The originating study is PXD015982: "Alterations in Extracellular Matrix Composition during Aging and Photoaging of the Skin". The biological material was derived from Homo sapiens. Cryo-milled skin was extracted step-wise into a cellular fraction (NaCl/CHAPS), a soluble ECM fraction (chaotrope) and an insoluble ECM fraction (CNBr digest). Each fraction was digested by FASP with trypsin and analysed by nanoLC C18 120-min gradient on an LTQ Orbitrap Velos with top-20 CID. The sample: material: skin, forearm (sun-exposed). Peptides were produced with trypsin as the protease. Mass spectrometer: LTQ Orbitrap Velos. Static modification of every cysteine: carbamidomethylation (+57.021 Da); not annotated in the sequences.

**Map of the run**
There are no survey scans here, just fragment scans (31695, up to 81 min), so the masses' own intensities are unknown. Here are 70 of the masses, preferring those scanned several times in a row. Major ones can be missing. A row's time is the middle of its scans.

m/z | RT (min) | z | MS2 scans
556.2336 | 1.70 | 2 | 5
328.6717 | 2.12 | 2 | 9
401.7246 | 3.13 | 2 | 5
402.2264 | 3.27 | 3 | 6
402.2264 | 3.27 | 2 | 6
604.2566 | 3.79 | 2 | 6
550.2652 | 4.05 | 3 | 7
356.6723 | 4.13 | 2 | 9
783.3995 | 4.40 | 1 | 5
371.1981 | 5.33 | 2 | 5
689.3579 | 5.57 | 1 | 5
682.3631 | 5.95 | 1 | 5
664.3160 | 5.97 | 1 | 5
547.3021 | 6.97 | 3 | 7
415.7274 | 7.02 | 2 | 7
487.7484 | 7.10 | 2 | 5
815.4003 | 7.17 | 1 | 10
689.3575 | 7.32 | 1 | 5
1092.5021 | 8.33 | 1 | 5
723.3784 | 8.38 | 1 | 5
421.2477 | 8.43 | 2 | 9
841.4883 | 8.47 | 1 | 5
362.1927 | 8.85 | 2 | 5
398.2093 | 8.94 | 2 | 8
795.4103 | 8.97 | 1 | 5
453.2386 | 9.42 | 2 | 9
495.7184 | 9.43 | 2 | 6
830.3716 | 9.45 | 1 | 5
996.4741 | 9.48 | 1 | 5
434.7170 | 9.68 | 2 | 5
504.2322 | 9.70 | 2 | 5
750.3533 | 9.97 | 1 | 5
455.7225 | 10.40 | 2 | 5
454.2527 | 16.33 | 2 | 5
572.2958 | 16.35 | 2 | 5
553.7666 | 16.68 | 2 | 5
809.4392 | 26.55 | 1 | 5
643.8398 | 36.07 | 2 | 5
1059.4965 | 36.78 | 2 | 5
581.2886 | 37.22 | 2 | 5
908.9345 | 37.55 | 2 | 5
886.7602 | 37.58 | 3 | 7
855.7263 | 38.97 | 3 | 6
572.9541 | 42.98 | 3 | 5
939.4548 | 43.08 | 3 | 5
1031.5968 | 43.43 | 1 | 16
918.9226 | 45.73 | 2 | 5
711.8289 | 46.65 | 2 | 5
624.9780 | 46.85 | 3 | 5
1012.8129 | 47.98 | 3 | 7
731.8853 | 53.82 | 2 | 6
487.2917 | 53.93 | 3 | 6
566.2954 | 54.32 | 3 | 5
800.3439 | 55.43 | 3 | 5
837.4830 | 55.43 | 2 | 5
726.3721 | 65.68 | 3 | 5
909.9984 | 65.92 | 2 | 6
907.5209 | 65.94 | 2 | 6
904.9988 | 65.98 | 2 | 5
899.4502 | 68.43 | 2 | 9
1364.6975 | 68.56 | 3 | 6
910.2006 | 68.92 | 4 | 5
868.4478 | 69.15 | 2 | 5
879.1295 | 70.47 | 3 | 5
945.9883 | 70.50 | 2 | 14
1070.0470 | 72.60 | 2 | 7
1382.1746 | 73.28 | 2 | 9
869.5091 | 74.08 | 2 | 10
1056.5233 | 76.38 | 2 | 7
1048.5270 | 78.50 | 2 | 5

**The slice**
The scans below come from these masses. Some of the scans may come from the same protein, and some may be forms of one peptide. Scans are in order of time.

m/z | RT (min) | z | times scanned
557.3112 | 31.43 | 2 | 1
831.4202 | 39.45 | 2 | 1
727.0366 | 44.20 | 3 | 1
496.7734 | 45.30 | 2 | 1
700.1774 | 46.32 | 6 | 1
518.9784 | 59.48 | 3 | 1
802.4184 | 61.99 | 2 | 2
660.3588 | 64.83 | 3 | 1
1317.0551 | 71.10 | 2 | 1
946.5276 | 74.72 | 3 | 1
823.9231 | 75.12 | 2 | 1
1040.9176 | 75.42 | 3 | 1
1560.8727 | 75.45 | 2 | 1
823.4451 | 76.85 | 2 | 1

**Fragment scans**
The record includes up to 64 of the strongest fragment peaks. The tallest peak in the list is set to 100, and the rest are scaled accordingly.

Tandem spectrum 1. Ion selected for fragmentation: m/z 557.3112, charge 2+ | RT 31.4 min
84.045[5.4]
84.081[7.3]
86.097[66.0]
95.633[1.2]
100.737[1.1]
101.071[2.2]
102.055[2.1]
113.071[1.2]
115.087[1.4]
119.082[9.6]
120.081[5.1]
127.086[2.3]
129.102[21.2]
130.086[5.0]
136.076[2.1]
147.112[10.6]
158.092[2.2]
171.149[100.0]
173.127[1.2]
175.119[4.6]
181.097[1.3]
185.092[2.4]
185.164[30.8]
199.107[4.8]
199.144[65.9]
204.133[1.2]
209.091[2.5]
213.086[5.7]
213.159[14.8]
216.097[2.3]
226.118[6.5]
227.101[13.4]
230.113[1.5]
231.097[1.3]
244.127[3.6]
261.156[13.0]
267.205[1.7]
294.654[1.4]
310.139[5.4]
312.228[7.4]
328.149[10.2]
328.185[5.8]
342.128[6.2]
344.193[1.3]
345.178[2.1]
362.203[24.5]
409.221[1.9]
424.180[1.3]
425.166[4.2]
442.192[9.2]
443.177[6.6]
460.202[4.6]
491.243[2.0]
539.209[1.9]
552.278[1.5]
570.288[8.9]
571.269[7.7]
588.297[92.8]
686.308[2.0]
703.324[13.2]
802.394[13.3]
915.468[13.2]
Interpreted peaks:
ion	m/z
y(1)	147.112
y(2)	261.156
y(3)	362.203
y(4)	491.243
y(5)	588.297
y(5) 2+	294.654
y(6)	703.324
y(7)	802.394
y(8)	915.468
b(2)	199.144
b(3)	312.228
y(1)-H2O	129.102
y(1)-NH3	130.086
y(2)-NH3	244.127
y(3)-H2O	344.193
y(3)-NH3	345.178
y(5)-H2O	570.288
y(5)-NH3	571.269
a(2)	171.149
internal-DP-CO	185.092
internal-VI-CO	185.164
internal-PE-CO	199.107
internal-PE-H2O	209.091
internal-DP	213.086
internal-VI	213.159
internal-TN	216.097
internal-PE	227.101
internal-ET	231.097
internal-PET-H2O	310.139
internal-PET	328.149
internal-IVD	328.185
internal-DPE	342.128
internal-PETN	442.192
internal-DPET	443.177
immonium E-H2O	84.045
immonium K-NH3	84.081
immonium L/I	86.097
immonium E	102.055
Interpretation: VVIVDPETNK
Confidence: very strong
From: Desmoplakin (DSP, P15924)

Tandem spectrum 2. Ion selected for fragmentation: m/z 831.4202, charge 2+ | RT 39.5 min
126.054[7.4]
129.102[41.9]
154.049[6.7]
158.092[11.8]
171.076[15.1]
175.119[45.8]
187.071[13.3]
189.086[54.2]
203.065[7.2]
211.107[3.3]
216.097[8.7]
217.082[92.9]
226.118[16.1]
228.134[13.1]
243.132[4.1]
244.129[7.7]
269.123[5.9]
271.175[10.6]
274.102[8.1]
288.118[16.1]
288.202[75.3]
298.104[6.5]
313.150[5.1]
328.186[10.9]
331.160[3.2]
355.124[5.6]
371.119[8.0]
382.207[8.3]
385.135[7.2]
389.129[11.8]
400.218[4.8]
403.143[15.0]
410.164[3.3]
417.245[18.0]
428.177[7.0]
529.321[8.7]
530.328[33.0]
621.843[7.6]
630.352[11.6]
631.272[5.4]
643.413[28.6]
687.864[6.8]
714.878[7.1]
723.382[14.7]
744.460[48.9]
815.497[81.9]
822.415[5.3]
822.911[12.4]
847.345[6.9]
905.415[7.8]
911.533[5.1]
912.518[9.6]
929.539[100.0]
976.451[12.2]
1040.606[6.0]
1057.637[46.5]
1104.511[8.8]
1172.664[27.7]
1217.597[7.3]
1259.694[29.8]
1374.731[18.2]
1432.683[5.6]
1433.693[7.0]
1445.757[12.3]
Interpreted peaks:
ion	m/z
y(1)	175.119
y(2)	288.202
y(3)	417.245
y(4)	530.328
y(5)	643.413
y(6)	744.460
y(7)	815.497
y(8)	929.539
y(9)	1057.637
y(9) 2+	529.321
y(10)	1172.664
y(11)	1259.694
y(11) 2+	630.352
y(12)	1374.731
y(12) 2+	687.864
y(13)	1445.757
y(13) 2+	723.382
b(2)	217.082
b(3)	288.118
b(4)	403.143
b(8)	847.345
y(1)-NH3	158.092
y(2)-NH3	271.175
y(3)-NH3	400.218
y(8)-H2O	911.533
y(8)-NH3	912.518
y(9)-NH3	1040.606
y(11)-NH3 2+	621.843
b(4)-H2O	385.135
a(2)	189.086
precursor-H2O 2+	822.415
precursor-NH3 2+	822.911
internal-AD	187.071
internal-DS	203.065
internal-LE	243.132
internal-DK	244.129
internal-ADS	274.102
internal-SDK-H2O	313.150
internal-SDK	331.160
internal-ADSD	389.129
Interpretation: SEADSDKNATILELR
Confidence: very strong
From: Desmoplakin (DSP, P15924)

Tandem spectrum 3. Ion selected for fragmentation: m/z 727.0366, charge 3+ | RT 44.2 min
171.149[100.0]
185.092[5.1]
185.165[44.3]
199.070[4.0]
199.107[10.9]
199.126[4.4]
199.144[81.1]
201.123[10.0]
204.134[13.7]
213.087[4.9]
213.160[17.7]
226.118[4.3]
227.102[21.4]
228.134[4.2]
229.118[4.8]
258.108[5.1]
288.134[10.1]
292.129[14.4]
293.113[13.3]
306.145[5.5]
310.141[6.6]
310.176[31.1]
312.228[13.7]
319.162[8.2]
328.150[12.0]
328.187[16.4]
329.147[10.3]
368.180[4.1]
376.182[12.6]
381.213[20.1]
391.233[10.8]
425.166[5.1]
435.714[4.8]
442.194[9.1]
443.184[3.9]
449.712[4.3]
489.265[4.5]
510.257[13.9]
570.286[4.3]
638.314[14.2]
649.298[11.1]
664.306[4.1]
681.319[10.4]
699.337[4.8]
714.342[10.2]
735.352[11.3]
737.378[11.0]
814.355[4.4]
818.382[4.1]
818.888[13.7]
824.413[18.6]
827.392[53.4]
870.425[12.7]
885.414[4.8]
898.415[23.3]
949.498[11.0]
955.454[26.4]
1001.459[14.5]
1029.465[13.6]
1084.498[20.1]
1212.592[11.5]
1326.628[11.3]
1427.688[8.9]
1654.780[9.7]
Against scan 1, this peptide measures about 1065.48 Da heavier. Shared peaks include that scan's b(2) and b(3). Moved by the same mass, divided by the ion's charge: that scan's y(1) to 1212.592 (y(10) here), y(2) to 1326.628 (y(11) here), y(3) to 1427.688 (y(12) here), y(5) 2+ to 827.392 (y(14) 2+ here).
Interpreted peaks:
ion	m/z
y(2)	310.176
y(3)	381.213
y(4)	510.257
y(5)	638.314
y(6)	737.378
y(7)	824.413
y(8)	955.454
y(9)	1084.498
y(10)	1212.592
y(11)	1326.628
y(12)	1427.688
y(12) 2+	714.342
y(14) 2+	827.392
b(2)	199.144
b(3)	312.228
y(14)-H2O 2+	818.382
b(9)-H2O	949.498
a(2)	171.149
internal-DP-CO	185.092
internal-VI-CO	185.165
internal-PE-CO	199.107
internal-DP	213.087
internal-VI	213.160
internal-PE	227.102
internal-VQ	228.134
internal-QE	258.108
internal-PET-H2O	310.141
internal-PET	328.150
internal-IVD	328.187
internal-QEA	329.147
internal-PETN	442.194
internal-PETNK	570.286
Interpretation: VVIVDPETNKEMSVQEAYK
Confidence: very strong
From: Desmoplakin (DSP, P15924)

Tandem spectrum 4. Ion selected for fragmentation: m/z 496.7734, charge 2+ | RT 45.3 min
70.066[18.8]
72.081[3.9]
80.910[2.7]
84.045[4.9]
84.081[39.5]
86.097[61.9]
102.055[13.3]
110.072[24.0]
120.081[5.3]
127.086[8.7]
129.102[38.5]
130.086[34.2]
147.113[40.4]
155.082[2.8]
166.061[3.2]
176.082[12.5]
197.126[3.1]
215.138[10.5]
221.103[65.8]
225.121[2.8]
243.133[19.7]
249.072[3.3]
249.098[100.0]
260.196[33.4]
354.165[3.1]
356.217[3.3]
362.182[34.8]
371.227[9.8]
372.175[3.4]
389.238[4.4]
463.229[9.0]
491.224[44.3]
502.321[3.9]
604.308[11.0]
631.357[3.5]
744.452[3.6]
Interpreted peaks:
ion	m/z
y(1)	147.113
y(2)	260.196
y(3)	389.238
y(4)	502.321
y(6)	744.452
b(2)	249.098
b(3)	362.182
b(4)	491.224
b(5)	604.308
y(1)-H2O	129.102
y(1)-NH3	130.086
y(3)-H2O	371.227
a(1)	84.045
a(2)	221.103
a(4)	463.229
internal-LE-CO	215.138
internal-LE-H2O	225.121
internal-LE	243.133
internal-EIE-H2O	354.165
internal-LEI	356.217
internal-EIE	372.175
immonium K-NH3	84.081
immonium L/I	86.097
immonium E	102.055
immonium H	110.072
Interpretation: (pyro)-QHLEIELK
Confidence: very strong
From: Desmoplakin (DSP, P15924)

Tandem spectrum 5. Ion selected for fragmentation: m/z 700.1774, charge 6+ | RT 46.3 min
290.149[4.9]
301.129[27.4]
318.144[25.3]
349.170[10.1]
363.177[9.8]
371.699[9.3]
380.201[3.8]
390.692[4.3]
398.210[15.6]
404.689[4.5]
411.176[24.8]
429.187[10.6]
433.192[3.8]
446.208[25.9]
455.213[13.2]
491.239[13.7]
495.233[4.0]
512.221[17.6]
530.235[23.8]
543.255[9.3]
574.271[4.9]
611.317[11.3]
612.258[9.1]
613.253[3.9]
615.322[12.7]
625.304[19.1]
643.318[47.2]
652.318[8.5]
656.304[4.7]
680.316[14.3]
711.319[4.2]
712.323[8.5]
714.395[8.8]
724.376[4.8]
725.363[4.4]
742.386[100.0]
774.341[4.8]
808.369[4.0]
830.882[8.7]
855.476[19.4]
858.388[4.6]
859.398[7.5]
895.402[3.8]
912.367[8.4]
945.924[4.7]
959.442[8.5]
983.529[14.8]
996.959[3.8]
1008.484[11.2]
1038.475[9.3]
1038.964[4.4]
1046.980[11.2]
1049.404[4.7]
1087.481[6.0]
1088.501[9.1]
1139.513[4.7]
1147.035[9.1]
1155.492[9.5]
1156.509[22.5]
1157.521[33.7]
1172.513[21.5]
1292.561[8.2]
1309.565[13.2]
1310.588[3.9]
Interpreted peaks:
ion	m/z
y(3)	398.210
y(10)	1172.513
y(11)	1309.565
y(13) 2+	774.341
y(14) 2+	830.882
y(15) 2+	895.402
y(16) 2+	945.924
y(18) 2+	1046.980
y(20) 2+	1147.035
b(2)	301.129
b(3)	429.187
b(4)	530.235
b(5)	643.318
b(6)	742.386
b(6) 2+	371.699
b(7)	855.476
b(8)	983.529
y(3)-H2O	380.201
y(4)-NH3	495.233
y(10)-NH3	1155.492
b(3)-H2O	411.176
b(4)-H2O	512.221
b(5)-H2O	625.304
b(6)-H2O	724.376
b(6)-NH3	725.363
a(5)	615.322
a(6)	714.395
internal-PGY	318.144
internal-PQH	363.177
internal-TTTE	433.192
internal-PQHQ	491.239
internal-PGYPQ	543.255
internal-PGYPQH	680.316
Interpretation: HYQTLVIQLPGYPQHQTVTTTEITHHGTCQDVNHNK
Confidence: strong
From: Desmoplakin (DSP, P15924)

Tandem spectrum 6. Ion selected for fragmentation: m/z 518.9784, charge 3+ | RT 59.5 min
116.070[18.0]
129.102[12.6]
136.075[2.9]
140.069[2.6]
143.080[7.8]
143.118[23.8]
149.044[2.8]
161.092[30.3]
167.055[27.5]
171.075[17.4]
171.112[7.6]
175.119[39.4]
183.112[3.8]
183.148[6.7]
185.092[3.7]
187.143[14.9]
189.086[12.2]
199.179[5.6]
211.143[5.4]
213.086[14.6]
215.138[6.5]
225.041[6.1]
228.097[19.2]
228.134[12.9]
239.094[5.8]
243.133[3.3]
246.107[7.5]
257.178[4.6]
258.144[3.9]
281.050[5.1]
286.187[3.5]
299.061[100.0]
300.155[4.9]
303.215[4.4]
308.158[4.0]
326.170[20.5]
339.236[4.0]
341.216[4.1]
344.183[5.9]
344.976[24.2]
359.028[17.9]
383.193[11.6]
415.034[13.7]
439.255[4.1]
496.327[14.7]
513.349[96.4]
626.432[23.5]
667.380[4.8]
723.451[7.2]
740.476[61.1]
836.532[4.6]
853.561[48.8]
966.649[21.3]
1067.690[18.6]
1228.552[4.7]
Interpreted peaks:
ion	m/z
y(1)	175.119
y(2)	303.215
y(4)	513.349
y(4) 2+	257.178
y(5)	626.432
y(6)	740.476
y(7)	853.561
y(8)	966.649
y(9)	1067.690
b(2)	189.086
b(3)	246.107
y(2)-NH3	286.187
y(4)-NH3	496.327
y(6)-NH3	723.451
y(7)-NH3	836.532
b(2)-H2O	171.075
b(3)-H2O	228.097
a(2)	161.092
internal-GL-CO	143.118
internal-GL	171.112
internal-IP-CO	183.148
internal-TL-CO	187.143
internal-IP	211.143
internal-TL	215.138
internal-LN	228.134
internal-LE	243.133
internal-SGL	258.144
internal-GLE	300.155
internal-LET-H2O	326.170
internal-PIK	339.236
internal-LLN	341.216
internal-LET	344.183
Interpretation: TSGLETLLNIPIKR
Confidence: very strong
From: Desmoplakin (DSP, P15924)

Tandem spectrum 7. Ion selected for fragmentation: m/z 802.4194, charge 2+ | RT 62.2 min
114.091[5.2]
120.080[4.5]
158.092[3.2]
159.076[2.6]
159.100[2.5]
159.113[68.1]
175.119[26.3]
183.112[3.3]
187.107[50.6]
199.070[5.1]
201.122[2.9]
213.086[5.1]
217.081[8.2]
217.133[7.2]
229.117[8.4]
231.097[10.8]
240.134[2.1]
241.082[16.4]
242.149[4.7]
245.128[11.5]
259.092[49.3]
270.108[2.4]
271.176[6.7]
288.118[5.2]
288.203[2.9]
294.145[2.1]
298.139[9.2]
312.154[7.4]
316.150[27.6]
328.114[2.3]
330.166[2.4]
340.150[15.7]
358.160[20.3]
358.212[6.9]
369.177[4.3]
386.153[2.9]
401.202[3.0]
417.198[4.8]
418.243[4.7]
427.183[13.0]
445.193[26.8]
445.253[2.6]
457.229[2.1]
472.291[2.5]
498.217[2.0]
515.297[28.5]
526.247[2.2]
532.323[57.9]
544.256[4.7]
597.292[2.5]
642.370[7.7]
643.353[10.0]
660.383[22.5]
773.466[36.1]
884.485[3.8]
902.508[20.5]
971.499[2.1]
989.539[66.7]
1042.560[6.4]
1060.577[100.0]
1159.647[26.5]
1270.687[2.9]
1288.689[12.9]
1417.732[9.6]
Interpreted peaks:
ion	m/z
y(1)	175.119
y(2)	288.203
y(4)	532.323
y(5)	660.383
y(6)	773.466
y(7)	902.508
y(8)	989.539
y(9)	1060.577
y(10)	1159.647
y(11)	1288.689
y(12)	1417.732
b(2)	187.107
b(3)	316.150
b(4)	445.193
b(5)	544.256
y(1)-NH3	158.092
y(2)-NH3	271.176
y(3)-NH3	418.243
y(4)-NH3	515.297
y(5)-NH3	643.353
y(9)-H2O	1042.560
y(11)-H2O	1270.687
b(3)-H2O	298.139
b(4)-H2O	427.183
b(5)-H2O	526.247
b(6)-H2O	597.292
a(2)	159.113
a(4)	417.198
internal-AS	159.076
internal-SE-H2O	199.070
internal-VE-CO	201.122
internal-SE	217.081
internal-PF-CO	217.133
internal-VE	229.117
internal-EE-CO	231.097
internal-EE-H2O	241.082
internal-IQ	242.149
internal-PF	245.128
internal-EE	259.092
internal-ASE-H2O	270.108
internal-ASE	288.118
internal-SEI-H2O	312.154
internal-SEI	330.166
internal-VEE-H2O	340.150
internal-VEE	358.160
internal-PFL	358.212
internal-ASEI	401.202
internal-VEEV	457.229
immonium F	120.080
Interpretation: SVEEVASEIQPFLR
Confidence: very strong
From: Desmoplakin (DSP, P15924)

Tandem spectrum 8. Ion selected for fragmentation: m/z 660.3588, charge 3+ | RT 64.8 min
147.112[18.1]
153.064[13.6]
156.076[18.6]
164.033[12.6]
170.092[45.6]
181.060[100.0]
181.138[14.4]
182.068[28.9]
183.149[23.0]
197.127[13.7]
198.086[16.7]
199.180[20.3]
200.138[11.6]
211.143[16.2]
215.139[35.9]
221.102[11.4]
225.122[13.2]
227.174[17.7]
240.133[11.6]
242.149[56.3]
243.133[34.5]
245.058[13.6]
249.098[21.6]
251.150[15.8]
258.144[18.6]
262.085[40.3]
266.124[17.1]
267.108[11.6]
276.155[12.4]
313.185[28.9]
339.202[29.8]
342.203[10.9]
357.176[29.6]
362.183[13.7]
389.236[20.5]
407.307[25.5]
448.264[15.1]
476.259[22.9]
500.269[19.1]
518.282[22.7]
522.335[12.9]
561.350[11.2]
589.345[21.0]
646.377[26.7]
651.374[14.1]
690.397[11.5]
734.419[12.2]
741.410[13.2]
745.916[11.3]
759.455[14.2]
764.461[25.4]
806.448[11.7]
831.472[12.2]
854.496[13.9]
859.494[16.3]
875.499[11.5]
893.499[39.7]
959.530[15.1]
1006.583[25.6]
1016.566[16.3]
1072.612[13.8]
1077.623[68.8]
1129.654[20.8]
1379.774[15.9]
Interpreted peaks:
ion	m/z
y(1)	147.112
y(2)	276.155
y(3)	389.236
y(4)	518.282
y(5)	646.377
y(6)	759.455
y(8)	1016.566
y(9)	1129.654
y(11)	1379.774
y(11) 2+	690.397
y(14) 2+	859.494
b(2)	262.085
y(2)-H2O	258.144
y(4)-H2O	500.269
y(12)-NH3 2+	745.916
b(2)-CH4SO	198.086
b(2)-NH3	245.058
internal-PLQ	339.202
internal-PLQH	476.259
internal-PLQHL	589.345
Interpretation: NM(ox)PLQHLLEQIKELEK
Confidence: very strong
From: Desmoplakin (DSP, P15924)

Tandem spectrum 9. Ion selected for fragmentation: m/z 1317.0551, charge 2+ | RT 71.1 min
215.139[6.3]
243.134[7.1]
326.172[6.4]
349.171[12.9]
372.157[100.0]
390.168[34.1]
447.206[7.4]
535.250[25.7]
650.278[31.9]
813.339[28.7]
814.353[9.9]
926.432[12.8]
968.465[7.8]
Interpreted peaks:
ion	m/z
y(3)	349.171
y(4)	535.250
y(5)	650.278
y(6)	813.339
y(7)	926.432
b(2)	243.134
b(3)	390.168
b(3)-CH4SO	326.172
b(3)-H2O	372.157
a(2)	215.139
internal-IM(ox)W	447.206
Interpretation: EIM(ox)WINDCEEEELLYDWSDK
Confidence: strong
From: Desmoplakin (DSP, P15924)

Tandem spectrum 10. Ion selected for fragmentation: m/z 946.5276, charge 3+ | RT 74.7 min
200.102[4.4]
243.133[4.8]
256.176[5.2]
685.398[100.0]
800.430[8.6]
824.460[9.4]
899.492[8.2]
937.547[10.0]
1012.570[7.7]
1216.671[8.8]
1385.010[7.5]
Interpreted peaks:
ion	m/z
y(6)	685.398
y(7)	800.430
y(8)	899.492
y(9)	1012.570
y(11)	1216.671
b(2)	256.176
b(8)	824.460
b(9)	937.547
internal-AQ	200.102
internal-LE	243.133
Interpretation: VRPGTALELLEAQAATGFIVDPVSNLR
Confidence: strong
From: Desmoplakin (DSP, P15924)

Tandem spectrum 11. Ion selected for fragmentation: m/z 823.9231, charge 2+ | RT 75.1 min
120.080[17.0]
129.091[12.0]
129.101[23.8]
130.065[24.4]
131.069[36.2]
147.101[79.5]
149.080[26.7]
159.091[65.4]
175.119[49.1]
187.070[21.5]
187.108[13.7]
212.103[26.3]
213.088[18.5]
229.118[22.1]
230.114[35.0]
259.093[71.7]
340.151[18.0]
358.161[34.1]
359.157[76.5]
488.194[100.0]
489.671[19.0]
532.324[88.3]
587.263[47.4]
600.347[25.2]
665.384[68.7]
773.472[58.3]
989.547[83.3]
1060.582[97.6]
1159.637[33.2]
Against scan 7, the neutral mass is about 43.01 Da heavier. Shared peaks include scan 7's y(1), y(4), y(6), y(8), y(9) and y(10). Moved by the same mass: that scan's b(2) to 230.114, b(3) to 359.157, b(4) to 488.194, b(5) to 587.263.
Interpreted peaks:
ion	m/z
y(1)	175.119
y(4)	532.324
y(6)	773.472
y(8)	989.547
y(9)	1060.582
y(10)	1159.637
b(2)	230.114
b(3)	359.157
b(4)	488.194
b(5)	587.263
b(2)-H2O	212.103
internal-VE	229.118
internal-EE	259.093
internal-VEE-H2O	340.151
internal-VEE	358.161
immonium F	120.080
Interpretation: (carb)-SVEEVASEIQPFLR
Confidence: strong
From: Desmoplakin (DSP, P15924)

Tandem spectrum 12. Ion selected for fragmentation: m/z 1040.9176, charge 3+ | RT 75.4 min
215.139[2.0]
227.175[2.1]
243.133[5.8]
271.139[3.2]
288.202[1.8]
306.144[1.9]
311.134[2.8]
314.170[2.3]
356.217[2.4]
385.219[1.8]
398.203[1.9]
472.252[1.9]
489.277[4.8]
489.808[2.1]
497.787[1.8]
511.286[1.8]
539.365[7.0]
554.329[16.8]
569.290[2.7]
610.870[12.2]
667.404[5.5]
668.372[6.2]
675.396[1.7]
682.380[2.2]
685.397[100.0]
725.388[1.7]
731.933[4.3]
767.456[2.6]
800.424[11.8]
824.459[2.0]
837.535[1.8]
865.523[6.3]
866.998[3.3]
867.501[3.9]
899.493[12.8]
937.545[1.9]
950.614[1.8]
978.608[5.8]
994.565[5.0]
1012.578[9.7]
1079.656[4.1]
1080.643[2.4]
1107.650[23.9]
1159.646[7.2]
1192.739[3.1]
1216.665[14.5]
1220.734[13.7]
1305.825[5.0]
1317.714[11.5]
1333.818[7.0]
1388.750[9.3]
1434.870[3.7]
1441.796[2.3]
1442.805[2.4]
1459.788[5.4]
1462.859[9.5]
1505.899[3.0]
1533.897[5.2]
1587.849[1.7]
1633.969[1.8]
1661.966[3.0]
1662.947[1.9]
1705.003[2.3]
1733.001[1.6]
Relative to scan 10, the neutral mass is about 283.17 Da heavier. Recurring here: that scan's y(6), y(7), y(8), y(9) and y(11). Shifted by that mass: that scan's b(8) to 1107.650 (b(11) here), b(9) to 1220.734 (b(12) here).
Interpreted peaks:
ion	m/z
y(2)	288.202
y(4)	489.277
y(6)	685.397
y(7)	800.424
y(8)	899.493
y(9)	1012.578
y(10)	1159.646
y(11)	1216.665
y(12)	1317.714
y(13)	1388.750
y(14)	1459.788
y(15)	1587.849
b(5)	539.365
b(9)	865.523
b(10)	978.608
b(10) 2+	489.808
b(11)	1107.650
b(11) 2+	554.329
b(12)	1220.734
b(12) 2+	610.870
b(13)	1333.818
b(14)	1462.859
b(14) 2+	731.933
b(15)	1533.897
b(15) 2+	767.456
b(16)	1661.966
b(17)	1733.001
b(17) 2+	866.998
y(3)-NH3	385.219
y(4)-NH3	472.252
y(6)-NH3	668.372
y(9)-H2O	994.565
y(9)-H2O 2+	497.787
a(10)	950.614
a(11)	1079.656
a(12)	1192.739
a(13)	1305.825
a(14)	1434.870
a(15)	1505.899
a(16)	1633.969
a(17)	1705.003
internal-LE-CO	215.139
internal-LL	227.175
internal-LE	243.133
internal-AQA	271.139
internal-TGF	306.144
internal-ALE	314.170
internal-LEL	356.217
internal-PVSN	398.203
internal-PVSNL	511.286
internal-PGTALE	569.290
b(17) 2+ iso1	867.501
Interpretation: IGLVRPGTALELLEAQAATGFIVDPVSNLR
Confidence: very strong
From: Desmoplakin (DSP, P15924)

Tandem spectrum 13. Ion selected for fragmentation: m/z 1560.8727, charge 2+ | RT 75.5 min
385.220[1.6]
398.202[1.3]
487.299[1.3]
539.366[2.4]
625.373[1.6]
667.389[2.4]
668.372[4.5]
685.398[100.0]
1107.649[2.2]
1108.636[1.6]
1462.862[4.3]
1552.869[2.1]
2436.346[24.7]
The same neutral mass as scan 12, at another charge and at about the same time. Shared peaks include that scan's b(5), b(11), b(14) and y(6).
Interpreted peaks:
ion	m/z
y(6)	685.398
b(5)	539.366
b(11)	1107.649
b(14)	1462.862
b(24)	2436.346
y(3)-NH3	385.220
y(6)-H2O	667.389
y(6)-NH3	668.372
internal-PVSN	398.202
Interpretation: IGLVRPGTALELLEAQAATGFIVDPVSNLR
Confidence: weak
From: Desmoplakin (DSP, P15924), if the peptide is right

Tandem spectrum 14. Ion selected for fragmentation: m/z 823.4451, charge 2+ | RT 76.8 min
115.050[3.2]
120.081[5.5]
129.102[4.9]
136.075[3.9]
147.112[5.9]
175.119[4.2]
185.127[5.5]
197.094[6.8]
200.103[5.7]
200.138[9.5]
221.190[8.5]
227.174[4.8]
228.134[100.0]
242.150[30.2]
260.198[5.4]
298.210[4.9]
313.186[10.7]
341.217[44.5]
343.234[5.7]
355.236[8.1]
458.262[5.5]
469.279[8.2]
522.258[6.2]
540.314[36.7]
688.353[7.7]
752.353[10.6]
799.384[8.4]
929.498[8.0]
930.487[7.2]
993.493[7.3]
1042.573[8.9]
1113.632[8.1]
Interpreted peaks:
ion	m/z
y(1)	147.112
y(2)	260.198
y(4)	522.258
y(6)	752.353
y(8)	993.493
b(1)	115.050
b(2)	228.134
b(3)	341.217
b(4)	469.279
b(5)	540.314
y(1)-H2O	129.102
y(3)-CH4SO	343.234
y(4)-CH4SO	458.262
y(6)-CH4SO	688.353
y(8)-CH4SO	929.498
y(9)-CH4SO	1042.573
a(2)	200.138
internal-AI	185.127
internal-QA	200.103
internal-LL	227.174
internal-LQ	242.150
internal-AIL	298.210
internal-LQA	313.186
internal-LLQ	355.236
Interpretation: (carb)-ALLQAILQTEDM(ox)LK
Confidence: strong
From: Desmoplakin (DSP, P15924)

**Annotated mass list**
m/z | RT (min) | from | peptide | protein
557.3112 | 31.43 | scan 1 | VVIVDPETNK | DSP
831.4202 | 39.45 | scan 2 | SEADSDKNATILELR | DSP
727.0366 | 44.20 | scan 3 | VVIVDPETNKEMSVQEAYK | DSP
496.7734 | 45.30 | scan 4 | (pyro)-QHLEIELK | DSP
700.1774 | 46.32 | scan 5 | HYQTLVIQLPGYPQHQTVTTTEITHHGTCQDVNHNK | DSP
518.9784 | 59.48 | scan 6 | TSGLETLLNIPIKR | DSP
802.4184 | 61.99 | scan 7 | SVEEVASEIQPFLR | DSP
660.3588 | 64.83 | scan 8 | NM(ox)PLQHLLEQIKELEK | DSP
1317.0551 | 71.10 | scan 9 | EIM(ox)WINDCEEEELLYDWSDK | DSP
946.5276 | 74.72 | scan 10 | VRPGTALELLEAQAATGFIVDPVSNLR | DSP
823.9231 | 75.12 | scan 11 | (carb)-SVEEVASEIQPFLR | DSP
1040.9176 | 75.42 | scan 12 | IGLVRPGTALELLEAQAATGFIVDPVSNLR | DSP
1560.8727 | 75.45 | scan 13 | IGLVRPGTALELLEAQAATGFIVDPVSNLR (uncertain) | DSP, if the peptide is right
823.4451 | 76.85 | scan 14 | (carb)-ALLQAILQTEDM(ox)LK | DSP

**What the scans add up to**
- Scans 1, 2, 3, 4, 5, 6, 7, 8, 9, 10, 11, 12 and 14: 12 peptides of Desmoplakin (DSP, P15924). These scans cover residues 282-301, 408-423, 618-653, 772-785, 969-982, 1289-1296, 1739-1753, 2000-2013, 2280-2309 and 2466-2484 of its 2871 residues. Scan 13 may belong here too.